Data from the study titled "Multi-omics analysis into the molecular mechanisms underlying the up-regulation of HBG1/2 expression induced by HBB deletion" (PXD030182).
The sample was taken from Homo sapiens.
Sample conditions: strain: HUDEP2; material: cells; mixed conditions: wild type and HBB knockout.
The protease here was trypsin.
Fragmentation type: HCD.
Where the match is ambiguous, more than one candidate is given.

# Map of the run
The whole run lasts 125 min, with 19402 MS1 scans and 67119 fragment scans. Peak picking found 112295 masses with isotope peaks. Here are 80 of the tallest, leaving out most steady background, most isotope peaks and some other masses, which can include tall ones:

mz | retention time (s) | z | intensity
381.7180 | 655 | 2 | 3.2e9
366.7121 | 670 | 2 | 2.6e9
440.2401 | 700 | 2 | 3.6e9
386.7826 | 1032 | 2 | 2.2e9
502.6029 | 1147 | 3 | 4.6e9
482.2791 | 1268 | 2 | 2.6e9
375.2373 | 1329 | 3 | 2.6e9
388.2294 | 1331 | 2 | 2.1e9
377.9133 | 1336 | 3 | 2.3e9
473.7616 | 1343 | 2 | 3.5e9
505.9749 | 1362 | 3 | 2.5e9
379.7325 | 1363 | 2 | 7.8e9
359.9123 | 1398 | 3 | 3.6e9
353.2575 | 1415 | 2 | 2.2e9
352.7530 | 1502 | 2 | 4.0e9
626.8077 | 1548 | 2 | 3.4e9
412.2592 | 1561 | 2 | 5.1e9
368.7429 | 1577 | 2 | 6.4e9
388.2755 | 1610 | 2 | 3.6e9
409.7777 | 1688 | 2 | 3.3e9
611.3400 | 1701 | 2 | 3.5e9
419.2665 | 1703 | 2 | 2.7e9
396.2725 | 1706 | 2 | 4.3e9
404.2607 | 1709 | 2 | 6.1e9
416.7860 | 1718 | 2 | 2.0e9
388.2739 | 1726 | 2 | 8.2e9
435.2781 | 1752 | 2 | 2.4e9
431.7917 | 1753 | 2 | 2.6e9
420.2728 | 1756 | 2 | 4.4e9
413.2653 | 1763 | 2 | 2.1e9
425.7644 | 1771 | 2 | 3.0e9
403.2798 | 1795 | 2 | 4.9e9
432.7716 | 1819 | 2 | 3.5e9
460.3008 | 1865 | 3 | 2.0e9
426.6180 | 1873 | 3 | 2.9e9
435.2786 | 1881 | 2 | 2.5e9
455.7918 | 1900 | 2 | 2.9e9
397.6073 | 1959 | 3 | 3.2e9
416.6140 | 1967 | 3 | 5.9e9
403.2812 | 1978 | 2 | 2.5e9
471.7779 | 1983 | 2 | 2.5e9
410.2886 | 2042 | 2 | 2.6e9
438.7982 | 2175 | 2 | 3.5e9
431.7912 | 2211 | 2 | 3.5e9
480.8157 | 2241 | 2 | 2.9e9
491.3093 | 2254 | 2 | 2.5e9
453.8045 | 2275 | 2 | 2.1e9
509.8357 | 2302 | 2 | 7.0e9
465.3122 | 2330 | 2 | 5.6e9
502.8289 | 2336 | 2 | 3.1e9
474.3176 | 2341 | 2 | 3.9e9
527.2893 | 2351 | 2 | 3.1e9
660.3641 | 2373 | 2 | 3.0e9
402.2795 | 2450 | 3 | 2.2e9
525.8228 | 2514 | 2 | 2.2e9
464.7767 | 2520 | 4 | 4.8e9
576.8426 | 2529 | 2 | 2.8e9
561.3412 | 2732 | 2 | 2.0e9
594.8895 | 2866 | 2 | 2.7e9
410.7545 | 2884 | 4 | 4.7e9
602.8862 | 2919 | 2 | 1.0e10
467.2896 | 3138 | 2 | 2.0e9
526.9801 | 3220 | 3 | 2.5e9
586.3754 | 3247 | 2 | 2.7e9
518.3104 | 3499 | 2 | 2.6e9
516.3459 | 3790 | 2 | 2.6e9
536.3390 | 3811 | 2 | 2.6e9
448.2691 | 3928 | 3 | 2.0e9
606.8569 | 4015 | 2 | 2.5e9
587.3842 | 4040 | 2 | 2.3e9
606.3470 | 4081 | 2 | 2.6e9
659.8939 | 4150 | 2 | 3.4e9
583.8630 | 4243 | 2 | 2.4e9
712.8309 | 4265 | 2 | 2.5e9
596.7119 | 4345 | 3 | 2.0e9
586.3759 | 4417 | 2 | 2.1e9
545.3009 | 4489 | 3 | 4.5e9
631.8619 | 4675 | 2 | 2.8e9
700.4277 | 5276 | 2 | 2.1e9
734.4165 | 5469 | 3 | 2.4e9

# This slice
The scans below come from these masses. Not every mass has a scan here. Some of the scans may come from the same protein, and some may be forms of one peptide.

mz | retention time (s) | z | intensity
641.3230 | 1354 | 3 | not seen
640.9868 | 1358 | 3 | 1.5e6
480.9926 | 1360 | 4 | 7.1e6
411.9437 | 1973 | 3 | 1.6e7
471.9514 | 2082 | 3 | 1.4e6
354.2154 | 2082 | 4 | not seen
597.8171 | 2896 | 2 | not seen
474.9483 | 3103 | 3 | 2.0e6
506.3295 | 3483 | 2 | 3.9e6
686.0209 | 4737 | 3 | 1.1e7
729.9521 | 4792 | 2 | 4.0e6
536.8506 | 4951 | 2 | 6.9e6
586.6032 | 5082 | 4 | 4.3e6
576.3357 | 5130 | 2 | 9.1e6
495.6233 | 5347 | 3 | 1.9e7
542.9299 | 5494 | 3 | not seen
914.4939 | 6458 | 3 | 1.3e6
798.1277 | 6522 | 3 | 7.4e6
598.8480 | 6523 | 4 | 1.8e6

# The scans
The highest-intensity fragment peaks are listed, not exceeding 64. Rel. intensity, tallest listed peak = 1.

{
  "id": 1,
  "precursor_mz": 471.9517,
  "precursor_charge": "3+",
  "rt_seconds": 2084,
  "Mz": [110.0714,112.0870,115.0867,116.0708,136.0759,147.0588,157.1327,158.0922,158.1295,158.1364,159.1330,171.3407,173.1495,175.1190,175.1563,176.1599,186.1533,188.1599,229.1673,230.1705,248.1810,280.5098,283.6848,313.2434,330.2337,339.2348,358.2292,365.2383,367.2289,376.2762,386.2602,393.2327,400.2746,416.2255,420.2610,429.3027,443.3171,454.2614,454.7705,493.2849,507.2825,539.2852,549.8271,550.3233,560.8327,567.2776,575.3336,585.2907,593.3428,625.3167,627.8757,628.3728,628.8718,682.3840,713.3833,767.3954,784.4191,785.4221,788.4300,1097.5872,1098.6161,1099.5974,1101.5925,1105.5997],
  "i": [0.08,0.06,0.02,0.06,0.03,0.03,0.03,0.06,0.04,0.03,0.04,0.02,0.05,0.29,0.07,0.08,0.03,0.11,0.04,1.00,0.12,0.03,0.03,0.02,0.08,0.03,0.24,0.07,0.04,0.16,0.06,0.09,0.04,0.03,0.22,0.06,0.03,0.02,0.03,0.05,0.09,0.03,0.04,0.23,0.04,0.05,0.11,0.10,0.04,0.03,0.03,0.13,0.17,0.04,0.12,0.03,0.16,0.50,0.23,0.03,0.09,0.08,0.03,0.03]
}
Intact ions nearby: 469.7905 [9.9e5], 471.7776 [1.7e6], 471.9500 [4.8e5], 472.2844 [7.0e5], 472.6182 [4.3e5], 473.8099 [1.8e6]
Peak assignments:
immonium H	110.07
immonium R-NH3	112.09
y1-NH3	158.09
y1	175.12
tag ion	230.17
a1	339.23
b1	367.23
b3^2	420.26
b4^2	507.28
y4	575.33
Proposed peptide: [+229.1629]-HK[+229.1629]DC[+71.0371]LLR (90%)

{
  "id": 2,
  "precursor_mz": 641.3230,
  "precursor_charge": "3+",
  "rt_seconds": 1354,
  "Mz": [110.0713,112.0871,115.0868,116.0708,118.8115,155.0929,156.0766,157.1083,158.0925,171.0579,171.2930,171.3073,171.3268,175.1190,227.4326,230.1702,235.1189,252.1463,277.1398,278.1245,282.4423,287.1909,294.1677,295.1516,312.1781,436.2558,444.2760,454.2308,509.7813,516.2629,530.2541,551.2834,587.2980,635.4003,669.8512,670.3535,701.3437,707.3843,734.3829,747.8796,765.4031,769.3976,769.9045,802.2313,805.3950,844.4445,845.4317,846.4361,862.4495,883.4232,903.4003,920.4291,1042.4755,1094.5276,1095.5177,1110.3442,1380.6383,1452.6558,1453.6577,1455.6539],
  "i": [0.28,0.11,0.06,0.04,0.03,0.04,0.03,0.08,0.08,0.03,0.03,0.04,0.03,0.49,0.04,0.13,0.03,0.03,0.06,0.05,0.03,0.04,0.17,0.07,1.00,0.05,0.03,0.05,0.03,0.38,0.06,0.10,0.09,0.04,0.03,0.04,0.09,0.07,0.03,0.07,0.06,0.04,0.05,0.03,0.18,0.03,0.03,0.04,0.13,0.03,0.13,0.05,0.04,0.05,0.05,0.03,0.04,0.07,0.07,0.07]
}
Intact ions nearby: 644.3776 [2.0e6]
Peak assignments:
immonium H	110.07
immonium R-NH3	112.09
y1-H2O	157.11
y1-NH3	158.09
y1	175.12
tag ion	230.17
b1	287.19
y2-H2O	294.17
y2-NH3	295.15
y2	312.18
internal-PPLQ	436.26
internal-PLQD	454.23
y8^2	509.78
b4	516.26
b9^2	530.25
internal-PPLQD	551.28
b5	587.30
b6	701.34
b13^2	747.88
y6	765.40
b14^2	805.40
y7-H2O	844.44
y7-NH3	845.43
y7-NH3 M+1	846.44
y7	862.45
b8	903.40
b9-NH3	1042.48
Proposed peptide: (+229.16)-GGGDANSDRPPLQDHR isolated at M+1 (99%)

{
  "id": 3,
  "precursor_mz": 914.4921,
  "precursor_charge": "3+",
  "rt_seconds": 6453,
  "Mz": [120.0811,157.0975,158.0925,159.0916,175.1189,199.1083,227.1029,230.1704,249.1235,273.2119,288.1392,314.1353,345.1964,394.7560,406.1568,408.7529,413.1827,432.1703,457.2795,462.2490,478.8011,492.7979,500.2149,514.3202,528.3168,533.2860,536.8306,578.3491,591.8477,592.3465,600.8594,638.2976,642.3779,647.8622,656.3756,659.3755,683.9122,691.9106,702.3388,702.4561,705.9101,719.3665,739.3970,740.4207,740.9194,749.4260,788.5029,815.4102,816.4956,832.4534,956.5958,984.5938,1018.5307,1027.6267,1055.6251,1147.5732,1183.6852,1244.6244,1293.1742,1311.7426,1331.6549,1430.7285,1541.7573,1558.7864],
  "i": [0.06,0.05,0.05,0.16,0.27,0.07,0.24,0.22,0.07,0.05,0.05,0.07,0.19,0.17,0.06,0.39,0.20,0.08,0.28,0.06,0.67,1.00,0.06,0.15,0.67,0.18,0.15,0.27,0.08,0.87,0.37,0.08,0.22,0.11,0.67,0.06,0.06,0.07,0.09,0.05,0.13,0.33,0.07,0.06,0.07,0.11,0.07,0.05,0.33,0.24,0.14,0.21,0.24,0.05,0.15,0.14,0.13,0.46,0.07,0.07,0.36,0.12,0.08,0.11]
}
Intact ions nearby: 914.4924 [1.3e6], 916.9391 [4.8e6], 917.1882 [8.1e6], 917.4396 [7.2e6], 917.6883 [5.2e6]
Peak assignments:
y1-NH3	158.09
immonium W	159.09
y1	175.12
internal-PE-CO	199.11
internal-PE	227.10
tag ion	230.17
internal-C[+71.0371]I	288.14
internal-SPE	314.14
b1	345.20
b3^2	408.75
internal-PEW	413.18
internal-WAC[+71.0371]	432.17
b4^2	457.28
y3	462.25
b5^2	492.80
internal-SPEW	500.21
b6^2	528.32
y4	533.29
b7^2	592.35
b8-NH3^2	647.86
b8^2	656.38
y5-NH3	702.34
b2	702.46
b9^2	705.91
y5	719.37
b10-H2O^2	740.42
b10-NH3^2	740.92
b10^2	749.43
a3	788.50
b3	816.50
y6	832.45
a5	956.60
b5	984.59
y7	1018.53
a6	1027.63
b6	1055.63
y8	1147.57
b7	1183.69
y9	1244.62
b8	1311.74
y10	1331.65
y11	1430.73
y12-NH3	1541.76
y12	1558.79
Proposed peptide: [+229.1629]-DK[+229.1629]NPAAQQVSPEWIWAC[+71.0371]IR (90%)

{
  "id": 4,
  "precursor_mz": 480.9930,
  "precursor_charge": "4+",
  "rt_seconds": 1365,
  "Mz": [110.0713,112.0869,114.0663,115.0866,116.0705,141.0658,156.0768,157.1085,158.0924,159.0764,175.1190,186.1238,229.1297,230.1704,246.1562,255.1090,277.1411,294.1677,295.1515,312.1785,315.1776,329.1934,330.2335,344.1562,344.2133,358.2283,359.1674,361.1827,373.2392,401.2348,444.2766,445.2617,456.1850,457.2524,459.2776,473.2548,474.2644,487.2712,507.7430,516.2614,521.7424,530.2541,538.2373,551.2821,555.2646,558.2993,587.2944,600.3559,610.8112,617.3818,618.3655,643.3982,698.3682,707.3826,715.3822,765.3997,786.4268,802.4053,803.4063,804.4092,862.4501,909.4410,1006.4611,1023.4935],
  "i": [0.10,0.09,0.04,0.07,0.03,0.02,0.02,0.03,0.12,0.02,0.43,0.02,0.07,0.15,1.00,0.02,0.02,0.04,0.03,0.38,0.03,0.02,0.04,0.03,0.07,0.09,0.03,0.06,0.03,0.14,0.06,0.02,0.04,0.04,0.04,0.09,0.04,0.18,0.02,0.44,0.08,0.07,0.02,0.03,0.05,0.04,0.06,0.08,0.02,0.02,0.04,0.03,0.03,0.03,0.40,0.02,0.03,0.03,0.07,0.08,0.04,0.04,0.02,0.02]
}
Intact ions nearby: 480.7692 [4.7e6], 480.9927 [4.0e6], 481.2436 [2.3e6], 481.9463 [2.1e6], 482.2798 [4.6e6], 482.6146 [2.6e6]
Peak assignments:
immonium H	110.07
immonium R-NH3	112.09
y1-H2O	157.11
y1-NH3	158.09
y1	175.12
tag ion	230.17
y2-H2O	294.17
y2-NH3	295.15
y2	312.18
b2	344.21
internal-SDR	359.17
a3	373.24
b3	401.23
b4	516.26
b9-NH3^2	521.74
b9^2	530.25
y4-NH3	538.24
internal-PPLQD	551.28
y4	555.26
b5	587.29
y10^2	610.81
y6	765.40
y7	862.45
Proposed peptide: (+229.16)-GGGDANSDRPPLQDHR (99%)
Likely also present: (+229.16)-NEPQNATGAPGR [z=3] - y3 329.19, y5 457.25, b2 473.25, y6 558.30, b4 698.37

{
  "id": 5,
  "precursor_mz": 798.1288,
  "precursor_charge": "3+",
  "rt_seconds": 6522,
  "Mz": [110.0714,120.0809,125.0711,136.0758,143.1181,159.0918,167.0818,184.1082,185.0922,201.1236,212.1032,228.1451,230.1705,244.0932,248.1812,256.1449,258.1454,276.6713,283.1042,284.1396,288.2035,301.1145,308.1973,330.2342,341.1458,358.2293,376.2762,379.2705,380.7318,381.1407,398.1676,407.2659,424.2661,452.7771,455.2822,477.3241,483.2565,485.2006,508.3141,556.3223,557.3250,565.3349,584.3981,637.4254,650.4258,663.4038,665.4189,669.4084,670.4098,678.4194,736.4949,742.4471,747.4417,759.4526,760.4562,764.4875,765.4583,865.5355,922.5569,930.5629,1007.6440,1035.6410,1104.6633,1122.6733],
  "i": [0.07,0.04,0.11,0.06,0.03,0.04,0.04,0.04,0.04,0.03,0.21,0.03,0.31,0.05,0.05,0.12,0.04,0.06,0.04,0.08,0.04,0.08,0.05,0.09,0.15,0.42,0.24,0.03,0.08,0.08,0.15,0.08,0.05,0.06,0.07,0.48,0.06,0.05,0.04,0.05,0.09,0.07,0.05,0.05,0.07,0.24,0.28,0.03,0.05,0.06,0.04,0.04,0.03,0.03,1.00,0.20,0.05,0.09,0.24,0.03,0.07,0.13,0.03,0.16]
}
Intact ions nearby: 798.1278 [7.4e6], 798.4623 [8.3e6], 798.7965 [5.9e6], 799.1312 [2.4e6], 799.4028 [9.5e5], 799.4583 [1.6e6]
Peak assignments:
immonium W	159.09
internal-SP-H2O	167.08
internal-PN-CO	184.11
internal-SP	185.09
internal-VT	201.12
internal-PN	212.10
tag ion	230.17
internal-NE	244.09
internal-PW-CO	256.14
internal-VTG	258.15
internal-NEG-H2O	283.10
internal-PW	284.14
internal-NEG	301.11
internal-PPL	308.20
a1	330.23
internal-PNE	341.15
b1	358.23
y1	376.28
y4^2	380.73
internal-PNEG	398.17
internal-PPLV	407.27
b2	455.28
y2	477.32
internal-PPLVT	508.31
internal-PPLVTG	565.33
a4	637.43
y3	663.40
b4	665.42
a5	736.49
y4-H2O	742.45
y4	760.46
b5	764.49
b6	865.54
b7	922.56
y6	930.56
a8	1007.64
b8	1035.64
b9-H2O	1104.66
b9	1122.67
Proposed peptide: (+229.16)-QPPLVTGISPNEGIPWTK(+229.16) (99%)

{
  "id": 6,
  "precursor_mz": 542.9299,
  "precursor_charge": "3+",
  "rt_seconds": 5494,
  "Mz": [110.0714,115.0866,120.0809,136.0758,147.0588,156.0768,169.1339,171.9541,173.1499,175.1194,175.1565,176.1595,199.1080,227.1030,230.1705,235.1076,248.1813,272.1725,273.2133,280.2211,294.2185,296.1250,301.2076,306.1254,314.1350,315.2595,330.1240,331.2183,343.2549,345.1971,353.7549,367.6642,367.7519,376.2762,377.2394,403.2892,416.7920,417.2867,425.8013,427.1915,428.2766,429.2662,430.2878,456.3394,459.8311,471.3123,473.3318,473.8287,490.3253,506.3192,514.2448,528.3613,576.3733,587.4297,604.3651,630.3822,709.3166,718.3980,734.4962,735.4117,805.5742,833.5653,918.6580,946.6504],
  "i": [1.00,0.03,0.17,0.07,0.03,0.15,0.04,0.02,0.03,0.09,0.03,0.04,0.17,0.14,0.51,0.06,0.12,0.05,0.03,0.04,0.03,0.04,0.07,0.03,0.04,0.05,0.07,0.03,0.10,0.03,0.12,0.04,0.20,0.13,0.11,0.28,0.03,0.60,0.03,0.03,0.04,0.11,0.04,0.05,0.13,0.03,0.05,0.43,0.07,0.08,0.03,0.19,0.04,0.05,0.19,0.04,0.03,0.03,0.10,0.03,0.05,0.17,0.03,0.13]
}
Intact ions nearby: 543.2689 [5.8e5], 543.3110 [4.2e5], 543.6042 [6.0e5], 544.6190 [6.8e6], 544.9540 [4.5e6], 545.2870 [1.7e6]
Peak assignments:
immonium H	110.07
immonium F	120.08
y1	156.08
tag ion	230.17
y2	330.12
b1	377.24
b2	490.33
y4	514.24
a3	576.37
b3	604.37
b4	735.41
Proposed peptide: [+229.1629]-FLNMETM[+15.9949]ALC[+71.0371]H isolated at M+1 (55%); alternatively [+229.1629]-FLNM[+15.9949]ETMALC[+71.0371]H isolated at M+1 (5%)
These differ only in where the modification sits.

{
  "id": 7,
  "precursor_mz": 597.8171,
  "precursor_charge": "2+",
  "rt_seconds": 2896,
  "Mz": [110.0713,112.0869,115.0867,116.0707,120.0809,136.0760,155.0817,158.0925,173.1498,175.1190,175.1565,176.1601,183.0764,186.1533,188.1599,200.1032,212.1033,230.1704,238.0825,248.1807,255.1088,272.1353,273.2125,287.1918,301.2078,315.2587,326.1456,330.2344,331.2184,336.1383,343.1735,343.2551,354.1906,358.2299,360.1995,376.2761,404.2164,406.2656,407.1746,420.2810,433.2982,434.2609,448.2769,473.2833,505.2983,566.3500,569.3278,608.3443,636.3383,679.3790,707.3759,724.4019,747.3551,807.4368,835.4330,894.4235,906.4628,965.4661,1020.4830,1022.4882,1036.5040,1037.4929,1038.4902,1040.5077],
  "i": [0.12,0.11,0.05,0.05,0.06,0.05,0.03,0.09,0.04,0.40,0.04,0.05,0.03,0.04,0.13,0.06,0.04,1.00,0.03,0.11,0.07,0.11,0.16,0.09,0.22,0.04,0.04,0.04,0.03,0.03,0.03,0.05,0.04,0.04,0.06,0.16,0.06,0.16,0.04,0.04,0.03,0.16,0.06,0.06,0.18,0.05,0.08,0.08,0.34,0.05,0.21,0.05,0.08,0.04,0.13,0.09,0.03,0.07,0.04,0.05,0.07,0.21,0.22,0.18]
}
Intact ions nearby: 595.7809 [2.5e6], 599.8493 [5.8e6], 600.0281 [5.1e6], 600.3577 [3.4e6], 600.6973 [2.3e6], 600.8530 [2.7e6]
Peak assignments:
immonium R-NH3	112.09
immonium F	120.08
y1-NH3	158.09
y1	175.12
tag ion	230.17
y2-NH3	272.14
a1	273.21
b1	301.21
internal-FGM	336.14
y3-NH3	343.17
y3	360.20
internal-FGMA	407.17
a2	420.28
b2	448.28
b3	505.30
a4	608.34
b4	636.34
a5	679.38
b5	707.38
y7	747.36
a6	807.44
b6	835.43
y8	894.42
b7	906.46
Proposed peptide: (+229.16)-AFGMAQANR (99%)

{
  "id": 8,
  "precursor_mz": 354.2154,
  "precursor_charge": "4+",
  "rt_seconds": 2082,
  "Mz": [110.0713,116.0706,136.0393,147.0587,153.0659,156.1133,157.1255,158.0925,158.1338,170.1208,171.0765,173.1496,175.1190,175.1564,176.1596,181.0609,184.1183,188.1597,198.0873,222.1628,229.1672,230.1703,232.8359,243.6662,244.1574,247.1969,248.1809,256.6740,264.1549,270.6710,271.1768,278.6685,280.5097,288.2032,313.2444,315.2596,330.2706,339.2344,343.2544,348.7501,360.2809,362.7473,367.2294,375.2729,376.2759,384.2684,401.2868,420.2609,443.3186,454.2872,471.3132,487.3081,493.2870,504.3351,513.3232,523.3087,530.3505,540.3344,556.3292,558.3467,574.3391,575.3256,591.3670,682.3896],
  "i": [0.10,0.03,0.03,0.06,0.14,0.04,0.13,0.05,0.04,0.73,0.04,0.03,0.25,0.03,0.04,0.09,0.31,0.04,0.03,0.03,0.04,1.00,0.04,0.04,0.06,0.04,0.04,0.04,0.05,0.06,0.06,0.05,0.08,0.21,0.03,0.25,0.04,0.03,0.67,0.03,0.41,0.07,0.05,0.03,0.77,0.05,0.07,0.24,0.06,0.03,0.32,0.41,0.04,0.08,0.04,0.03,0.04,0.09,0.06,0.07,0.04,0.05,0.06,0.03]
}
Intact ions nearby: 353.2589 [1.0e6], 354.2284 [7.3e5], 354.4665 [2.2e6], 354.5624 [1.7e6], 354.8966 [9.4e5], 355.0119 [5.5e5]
The same neutral mass as scan 1, at another charge and at about the same time. Shared peaks include that scan's b1, b3^2 and y1.
Peak assignments:
immonium H	110.07
y1-NH3	158.09
y1	175.12
b1^2	184.12
tag ion	230.17
y2-NH3	271.18
b3^3	280.51
y2	288.20
a1	339.23
b2^2	362.75
b1	367.23
y3	401.29
b3^2	420.26
Proposed peptide: [+229.1629]-HK[+229.1629]DC[+71.0371]LLR (90%)

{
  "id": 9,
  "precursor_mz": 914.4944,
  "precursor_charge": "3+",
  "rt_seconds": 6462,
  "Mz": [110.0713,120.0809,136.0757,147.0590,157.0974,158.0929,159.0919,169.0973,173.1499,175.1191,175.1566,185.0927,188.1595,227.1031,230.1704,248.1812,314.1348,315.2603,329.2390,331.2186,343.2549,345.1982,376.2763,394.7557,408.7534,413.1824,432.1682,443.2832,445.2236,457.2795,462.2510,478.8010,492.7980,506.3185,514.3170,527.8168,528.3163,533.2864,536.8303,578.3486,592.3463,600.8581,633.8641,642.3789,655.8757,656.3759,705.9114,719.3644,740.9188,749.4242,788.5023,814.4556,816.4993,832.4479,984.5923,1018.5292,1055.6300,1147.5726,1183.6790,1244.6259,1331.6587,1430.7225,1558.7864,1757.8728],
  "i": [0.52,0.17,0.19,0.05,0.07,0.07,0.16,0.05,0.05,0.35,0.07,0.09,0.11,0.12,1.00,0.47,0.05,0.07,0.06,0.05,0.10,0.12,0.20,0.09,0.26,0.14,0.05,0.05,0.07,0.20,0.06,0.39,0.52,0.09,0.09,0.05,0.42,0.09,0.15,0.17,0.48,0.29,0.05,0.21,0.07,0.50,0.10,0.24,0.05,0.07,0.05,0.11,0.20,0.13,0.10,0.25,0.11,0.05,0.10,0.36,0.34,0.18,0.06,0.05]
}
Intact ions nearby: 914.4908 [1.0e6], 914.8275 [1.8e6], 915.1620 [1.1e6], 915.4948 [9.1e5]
Same precursor as scan 3 and at about the same time. Recurring here: that scan's y5, y6, y7, y8, y9, y10, y11 and y12.
Peak assignments:
internal-SP-CO	157.10
y1-NH3	158.09
immonium W	159.09
internal-PA	169.10
y1	175.12
internal-SP	185.09
internal-PE	227.10
tag ion	230.17
internal-SPE	314.13
b1	345.20
b3^2	408.75
internal-PEW	413.18
internal-WAC[+71.0371]	432.17
y3-NH3	445.22
b4^2	457.28
y3	462.25
b5^2	492.80
b6^2	528.32
y4	533.29
b7^2	592.35
b8^2	656.38
b9^2	705.91
y5	719.36
b10-NH3^2	740.92
b10^2	749.42
a3	788.50
b3	816.50
y6	832.45
b5	984.59
y7	1018.53
b6	1055.63
y8	1147.57
b7	1183.68
y9	1244.63
y10	1331.66
y11	1430.72
y12	1558.79
y14	1757.87
Proposed peptide: [+229.1629]-DK[+229.1629]NPAAQQVSPEWIWAC[+71.0371]IR (90%)

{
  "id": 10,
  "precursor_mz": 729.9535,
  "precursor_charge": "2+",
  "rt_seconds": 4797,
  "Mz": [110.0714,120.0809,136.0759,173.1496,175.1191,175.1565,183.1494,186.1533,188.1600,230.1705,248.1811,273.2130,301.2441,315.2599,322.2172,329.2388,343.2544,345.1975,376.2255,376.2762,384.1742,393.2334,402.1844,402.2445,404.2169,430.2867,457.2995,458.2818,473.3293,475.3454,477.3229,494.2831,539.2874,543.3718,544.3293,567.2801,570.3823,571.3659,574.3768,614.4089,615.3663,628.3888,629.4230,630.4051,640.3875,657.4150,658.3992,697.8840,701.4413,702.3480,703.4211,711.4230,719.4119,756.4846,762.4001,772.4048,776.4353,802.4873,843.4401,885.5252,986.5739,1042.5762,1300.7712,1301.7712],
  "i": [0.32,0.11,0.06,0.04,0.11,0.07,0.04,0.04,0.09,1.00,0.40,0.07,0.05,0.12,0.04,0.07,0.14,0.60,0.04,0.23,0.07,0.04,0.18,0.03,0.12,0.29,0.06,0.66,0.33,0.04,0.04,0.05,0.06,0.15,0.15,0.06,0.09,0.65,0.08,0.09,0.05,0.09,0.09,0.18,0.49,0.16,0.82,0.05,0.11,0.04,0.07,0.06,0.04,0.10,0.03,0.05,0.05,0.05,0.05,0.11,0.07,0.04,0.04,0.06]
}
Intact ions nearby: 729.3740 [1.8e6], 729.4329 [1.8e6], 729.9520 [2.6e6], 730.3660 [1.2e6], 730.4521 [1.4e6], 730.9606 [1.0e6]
Peak assignments:
tag ion	230.17
a1	315.26
b1	343.25
y1	376.28
y5-NH3^2	393.23
b2	430.29
y2	473.33
b3	544.33
y3	574.38
a4	629.42
b4-NH3	640.39
b4	657.42
y4	703.42
b5	756.48
y5	802.49
b6	885.53
b7	986.57
Proposed peptide: (+229.16)-LSNLVETPK(+229.16) (99%)

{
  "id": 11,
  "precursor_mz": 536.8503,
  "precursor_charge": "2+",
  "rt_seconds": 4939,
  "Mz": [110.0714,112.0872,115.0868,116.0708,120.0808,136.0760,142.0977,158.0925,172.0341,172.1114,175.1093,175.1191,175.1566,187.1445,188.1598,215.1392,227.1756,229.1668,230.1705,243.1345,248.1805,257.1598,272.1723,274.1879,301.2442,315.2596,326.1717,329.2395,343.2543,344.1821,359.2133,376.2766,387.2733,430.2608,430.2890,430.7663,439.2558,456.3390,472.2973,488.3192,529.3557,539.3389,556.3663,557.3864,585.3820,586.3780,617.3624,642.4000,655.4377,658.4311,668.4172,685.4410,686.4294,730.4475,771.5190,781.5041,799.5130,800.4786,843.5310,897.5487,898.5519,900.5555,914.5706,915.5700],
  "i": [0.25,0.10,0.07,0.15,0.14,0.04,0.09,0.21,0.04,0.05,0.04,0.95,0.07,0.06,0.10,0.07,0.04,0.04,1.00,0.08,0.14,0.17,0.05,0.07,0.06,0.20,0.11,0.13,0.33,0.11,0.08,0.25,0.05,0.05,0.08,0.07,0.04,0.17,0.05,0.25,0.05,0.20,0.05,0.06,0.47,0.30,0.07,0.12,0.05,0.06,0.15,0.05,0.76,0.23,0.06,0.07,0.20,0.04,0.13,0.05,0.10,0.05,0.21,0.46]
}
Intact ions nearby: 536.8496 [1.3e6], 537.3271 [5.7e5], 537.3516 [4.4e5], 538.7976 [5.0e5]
Peak assignments:
immonium R-NH3	112.09
y1-NH3	158.09
y1	175.12
internal-TI-CO	187.14
internal-TI	215.14
tag ion	230.17
internal-IE	243.13
y2-NH3	257.16
y2	274.19
a1	315.26
internal-IET-H2O	326.17
b1	343.25
internal-IET	344.18
y3	387.27
b2	456.34
y4	488.32
a3	557.39
b3	585.38
y5	617.36
a4	658.43
b4-H2O	668.42
b4	686.43
y6	730.45
a5	771.52
b5-H2O	781.50
b5	799.51
Proposed peptide: (+229.16)-LIETIVR (99%)

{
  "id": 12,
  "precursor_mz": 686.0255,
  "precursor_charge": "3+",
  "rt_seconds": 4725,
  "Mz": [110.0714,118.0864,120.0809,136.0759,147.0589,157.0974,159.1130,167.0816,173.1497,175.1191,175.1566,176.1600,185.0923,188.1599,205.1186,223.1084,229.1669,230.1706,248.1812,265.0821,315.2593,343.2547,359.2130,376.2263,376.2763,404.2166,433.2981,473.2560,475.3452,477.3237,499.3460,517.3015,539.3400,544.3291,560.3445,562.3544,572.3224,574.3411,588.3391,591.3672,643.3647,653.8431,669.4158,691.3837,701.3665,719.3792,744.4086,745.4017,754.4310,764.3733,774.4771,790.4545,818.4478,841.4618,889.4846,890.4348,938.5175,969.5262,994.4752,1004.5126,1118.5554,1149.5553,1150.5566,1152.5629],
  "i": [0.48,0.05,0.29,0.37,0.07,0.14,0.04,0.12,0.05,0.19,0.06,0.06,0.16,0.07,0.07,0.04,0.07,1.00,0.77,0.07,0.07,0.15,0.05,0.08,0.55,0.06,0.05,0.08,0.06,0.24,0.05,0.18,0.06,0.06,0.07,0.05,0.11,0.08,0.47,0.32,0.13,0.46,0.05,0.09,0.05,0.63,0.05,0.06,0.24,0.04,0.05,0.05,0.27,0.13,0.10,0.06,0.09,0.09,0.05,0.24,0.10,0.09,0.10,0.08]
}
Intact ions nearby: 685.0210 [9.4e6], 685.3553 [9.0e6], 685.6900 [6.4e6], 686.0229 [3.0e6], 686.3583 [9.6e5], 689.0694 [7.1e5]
Peak assignments:
immonium Y	136.08
internal-PS-CO	157.10
internal-PS-H2O	167.08
internal-PS	185.09
tag ion	230.17
a1	315.26
b1	343.25
y1	376.28
y2	477.32
b2	517.30
a3	560.34
y3-NH3	574.34
b3	588.34
y3	591.37
a4	691.38
b4-H2O	701.37
b4	719.38
y4	754.43
a5	790.45
b5	818.45
y5	841.46
b6	889.48
y6	938.52
b7	1004.51
b8	1118.56
y8-NH3	1150.56
Proposed peptide: [+229.1629]-LC[+71.0371]AMVADNPSYNTK[+229.1629] (90%)

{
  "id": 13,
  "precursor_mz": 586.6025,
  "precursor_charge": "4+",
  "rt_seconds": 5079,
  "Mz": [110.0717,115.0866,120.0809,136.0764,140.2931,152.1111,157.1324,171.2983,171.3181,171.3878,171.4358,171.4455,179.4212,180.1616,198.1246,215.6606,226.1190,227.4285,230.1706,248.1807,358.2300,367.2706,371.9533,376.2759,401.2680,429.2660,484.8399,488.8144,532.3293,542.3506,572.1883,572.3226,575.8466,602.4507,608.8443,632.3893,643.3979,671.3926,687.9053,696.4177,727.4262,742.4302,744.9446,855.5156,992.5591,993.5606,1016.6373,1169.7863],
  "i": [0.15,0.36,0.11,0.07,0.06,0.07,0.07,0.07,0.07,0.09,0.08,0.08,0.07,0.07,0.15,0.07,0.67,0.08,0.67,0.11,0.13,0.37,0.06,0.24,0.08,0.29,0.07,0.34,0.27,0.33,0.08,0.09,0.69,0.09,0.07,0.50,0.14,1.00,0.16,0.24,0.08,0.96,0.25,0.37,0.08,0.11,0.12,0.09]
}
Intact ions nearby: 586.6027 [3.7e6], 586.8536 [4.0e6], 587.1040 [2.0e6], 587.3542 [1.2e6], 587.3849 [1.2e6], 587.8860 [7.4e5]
Peak assignments:
internal-PQ-CO	198.12
internal-PQ	226.12
tag ion	230.17
b1	358.23
y2^2	367.27
y1	376.28
a2	401.27
b2	429.27
y5^2	488.81
y6^2	532.33
b3	542.35
y7^2	575.85
y8^2	632.39
a4	643.40
b4	671.39
y9-NH3^2	687.91
y9^2	696.42
b5	742.43
y10^2	744.94
b6	855.52
Proposed peptide: (+229.16)-QALEALPQLSSGADK(+229.16)K(+229.16) (99%)

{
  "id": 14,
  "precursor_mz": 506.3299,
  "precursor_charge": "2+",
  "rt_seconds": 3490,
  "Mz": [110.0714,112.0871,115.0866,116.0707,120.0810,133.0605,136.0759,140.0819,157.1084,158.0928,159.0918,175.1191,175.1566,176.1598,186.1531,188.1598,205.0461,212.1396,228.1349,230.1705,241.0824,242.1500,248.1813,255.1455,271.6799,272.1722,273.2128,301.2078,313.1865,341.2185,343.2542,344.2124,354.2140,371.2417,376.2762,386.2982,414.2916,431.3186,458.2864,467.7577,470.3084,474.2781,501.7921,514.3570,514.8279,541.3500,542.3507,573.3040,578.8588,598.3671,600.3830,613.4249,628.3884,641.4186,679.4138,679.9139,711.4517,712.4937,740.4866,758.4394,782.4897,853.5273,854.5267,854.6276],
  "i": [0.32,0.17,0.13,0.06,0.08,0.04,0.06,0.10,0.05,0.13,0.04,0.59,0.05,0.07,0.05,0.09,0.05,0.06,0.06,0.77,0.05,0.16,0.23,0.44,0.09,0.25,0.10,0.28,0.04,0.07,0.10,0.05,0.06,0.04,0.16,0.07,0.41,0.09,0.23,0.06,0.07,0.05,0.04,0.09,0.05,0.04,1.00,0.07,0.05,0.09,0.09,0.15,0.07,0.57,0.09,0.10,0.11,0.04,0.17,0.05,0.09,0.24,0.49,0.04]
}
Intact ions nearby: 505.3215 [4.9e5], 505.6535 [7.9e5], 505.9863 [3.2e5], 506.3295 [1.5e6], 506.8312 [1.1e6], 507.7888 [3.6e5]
Peak assignments:
immonium R-NH3	112.09
y1-H2O	157.11
y1-NH3	158.09
y1	175.12
internal-QV	228.13
tag ion	230.17
internal-LQ	242.15
y2-NH3	255.15
y2	272.17
a1	273.21
b1	301.21
internal-LQV	341.22
y3-NH3	354.21
y3	371.24
a2	386.30
b2	414.29
y4	470.31
a3	514.36
b3	542.35
y5	598.37
a4	613.42
b4	641.42
y6	711.45
a5	712.49
b5	740.49
Proposed peptide: (+229.16)-ALQVVPR (99%)

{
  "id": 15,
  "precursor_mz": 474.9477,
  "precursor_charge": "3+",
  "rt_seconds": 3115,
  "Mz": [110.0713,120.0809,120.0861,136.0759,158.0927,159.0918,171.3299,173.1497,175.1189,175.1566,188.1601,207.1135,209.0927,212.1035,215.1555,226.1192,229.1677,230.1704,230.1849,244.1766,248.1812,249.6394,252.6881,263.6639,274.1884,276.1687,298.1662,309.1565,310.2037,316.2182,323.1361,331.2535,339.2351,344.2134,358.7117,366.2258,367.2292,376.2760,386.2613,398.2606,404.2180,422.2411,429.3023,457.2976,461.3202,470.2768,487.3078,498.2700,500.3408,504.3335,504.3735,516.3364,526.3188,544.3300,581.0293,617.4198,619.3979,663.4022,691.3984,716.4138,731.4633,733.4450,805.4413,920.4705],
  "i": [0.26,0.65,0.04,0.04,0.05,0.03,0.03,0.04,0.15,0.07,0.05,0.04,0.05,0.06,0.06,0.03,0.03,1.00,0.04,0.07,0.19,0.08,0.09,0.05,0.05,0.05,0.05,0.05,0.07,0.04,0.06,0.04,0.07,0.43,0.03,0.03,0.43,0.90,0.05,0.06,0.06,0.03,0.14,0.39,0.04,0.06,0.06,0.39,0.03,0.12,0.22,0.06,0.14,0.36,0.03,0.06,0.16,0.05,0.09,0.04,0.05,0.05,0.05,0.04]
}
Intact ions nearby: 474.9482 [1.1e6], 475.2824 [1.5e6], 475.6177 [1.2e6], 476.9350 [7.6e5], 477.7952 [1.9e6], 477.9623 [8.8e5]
Peak assignments:
immonium H	110.07
tag ion	230.17
b2^2	249.64
b3^2	298.17
internal-PPN	309.16
a1	339.24
b1	367.23
y1	376.28
internal-PPNL	422.24
a2	470.28
y2-NH3	487.31
b2	498.27
y2	504.33
y3	617.42
y4	731.46
Proposed peptide: (+229.16)-HMPPNLQK(+229.16) (99%)

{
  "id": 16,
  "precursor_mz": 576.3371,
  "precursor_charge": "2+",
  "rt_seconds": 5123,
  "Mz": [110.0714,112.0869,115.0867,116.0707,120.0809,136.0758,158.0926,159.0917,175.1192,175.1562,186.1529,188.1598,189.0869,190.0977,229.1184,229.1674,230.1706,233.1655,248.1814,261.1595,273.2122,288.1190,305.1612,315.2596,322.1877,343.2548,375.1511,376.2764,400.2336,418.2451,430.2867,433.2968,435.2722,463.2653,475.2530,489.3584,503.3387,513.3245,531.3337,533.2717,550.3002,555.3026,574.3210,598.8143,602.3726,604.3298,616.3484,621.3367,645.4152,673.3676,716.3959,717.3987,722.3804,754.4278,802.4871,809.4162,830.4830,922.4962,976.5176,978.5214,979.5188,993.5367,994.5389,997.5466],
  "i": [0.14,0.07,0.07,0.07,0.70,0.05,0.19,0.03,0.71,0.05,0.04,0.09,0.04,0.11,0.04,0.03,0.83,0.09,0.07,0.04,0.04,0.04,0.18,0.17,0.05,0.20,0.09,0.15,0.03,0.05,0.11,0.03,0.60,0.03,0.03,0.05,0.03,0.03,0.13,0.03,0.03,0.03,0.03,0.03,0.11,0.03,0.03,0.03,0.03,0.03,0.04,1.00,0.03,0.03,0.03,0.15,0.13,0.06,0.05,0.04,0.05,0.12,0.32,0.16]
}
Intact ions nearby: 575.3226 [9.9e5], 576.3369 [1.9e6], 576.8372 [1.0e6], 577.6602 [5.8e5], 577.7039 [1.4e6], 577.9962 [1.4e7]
Peak assignments:
immonium R-NH3	112.09
immonium F	120.08
y1-NH3	158.09
y1	175.12
internal-ST	189.09
internal-DL	229.12
tag ion	230.17
internal-LF-CO	233.17
internal-LF	261.16
internal-TAD	288.12
y2-NH3	305.16
a1	315.26
y2	322.19
b1	343.25
internal-STAD	375.15
y3-NH3	418.25
b2	430.29
y3	435.27
a3	503.34
b3-H2O	513.32
b3	531.33
y4-NH3	533.27
y4	550.30
b4	602.37
y5	621.34
b5	717.40
y6	722.38
a6	802.49
y7	809.42
b6	830.48
Proposed peptide: (+229.16)-LSTADLFR (99%)

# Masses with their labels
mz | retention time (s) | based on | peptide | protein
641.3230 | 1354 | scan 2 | (+229.16)-GGGDANSDRPPLQDHR isolated at M+1 | RPAP1
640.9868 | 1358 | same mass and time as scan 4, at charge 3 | (+229.16)-GGGDANSDRPPLQDHR | RPAP1
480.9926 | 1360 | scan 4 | (+229.16)-GGGDANSDRPPLQDHR | RPAP1
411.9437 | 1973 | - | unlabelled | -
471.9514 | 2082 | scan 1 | [+229.1629]-HK[+229.1629]DC[+71.0371]LLR | LIG3
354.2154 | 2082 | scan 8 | [+229.1629]-HK[+229.1629]DC[+71.0371]LLR | LIG3
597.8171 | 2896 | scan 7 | (+229.16)-AFGMAQANR | PHF8
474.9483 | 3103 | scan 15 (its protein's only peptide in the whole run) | (+229.16)-HMPPNLQK(+229.16) | GINS4 (rests on one peptide)
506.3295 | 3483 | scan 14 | (+229.16)-ALQVVPR | RPAP1
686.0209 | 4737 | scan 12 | [+229.1629]-LC[+71.0371]AMVADNPSYNTK[+229.1629] | LIG3
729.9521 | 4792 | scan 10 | (+229.16)-LSNLVETPK(+229.16) | PHF8
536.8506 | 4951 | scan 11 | (+229.16)-LIETIVR | RPAP1
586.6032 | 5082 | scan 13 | (+229.16)-QALEALPQLSSGADK(+229.16)K(+229.16) | EXOC2
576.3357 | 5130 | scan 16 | (+229.16)-LSTADLFR | PHF8
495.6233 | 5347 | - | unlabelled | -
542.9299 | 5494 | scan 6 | [+229.1629]-FLNMETM[+15.9949]ALC[+71.0371]H isolated at M+1 (uncertain) | TESC, if the peptide is right
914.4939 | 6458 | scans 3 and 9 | [+229.1629]-DK[+229.1629]NPAAQQVSPEWIWAC[+71.0371]IR | LIG3
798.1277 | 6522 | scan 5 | (+229.16)-QPPLVTGISPNEGIPWTK(+229.16) | EXOC2
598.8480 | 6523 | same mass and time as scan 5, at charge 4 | (+229.16)-QPPLVTGISPNEGIPWTK(+229.16) | EXOC2

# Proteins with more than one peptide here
- Scans 1, 3, 8, 9 and 12: 3 peptides of DNA ligase 3 (LIG3, P49916). These scans cover residues 258-264, 269-282 and 983-1001 of its 1009 residues.
- Scans 2, 4, 11 and 14: 3 peptides of RNA polymerase II-associated protein 1 (RPAP1, Q9BWH6). These scans cover residues 39-54, 589-595 and 701-707 of its 1393 residues.
- Scans 5 and 13: 2 peptides of Exocyst complex component 2 (EXOC2, Q96KP1). These scans cover residues 6-23 and 879-894 of its 924 residues.
- Scans 7, 10 and 16: 3 peptides of Histone lysine demethylase PHF8 (PHF8, Q9UPP1). These scans cover residues 236-244, 389-396 and 996-1004 of its 1060 residues.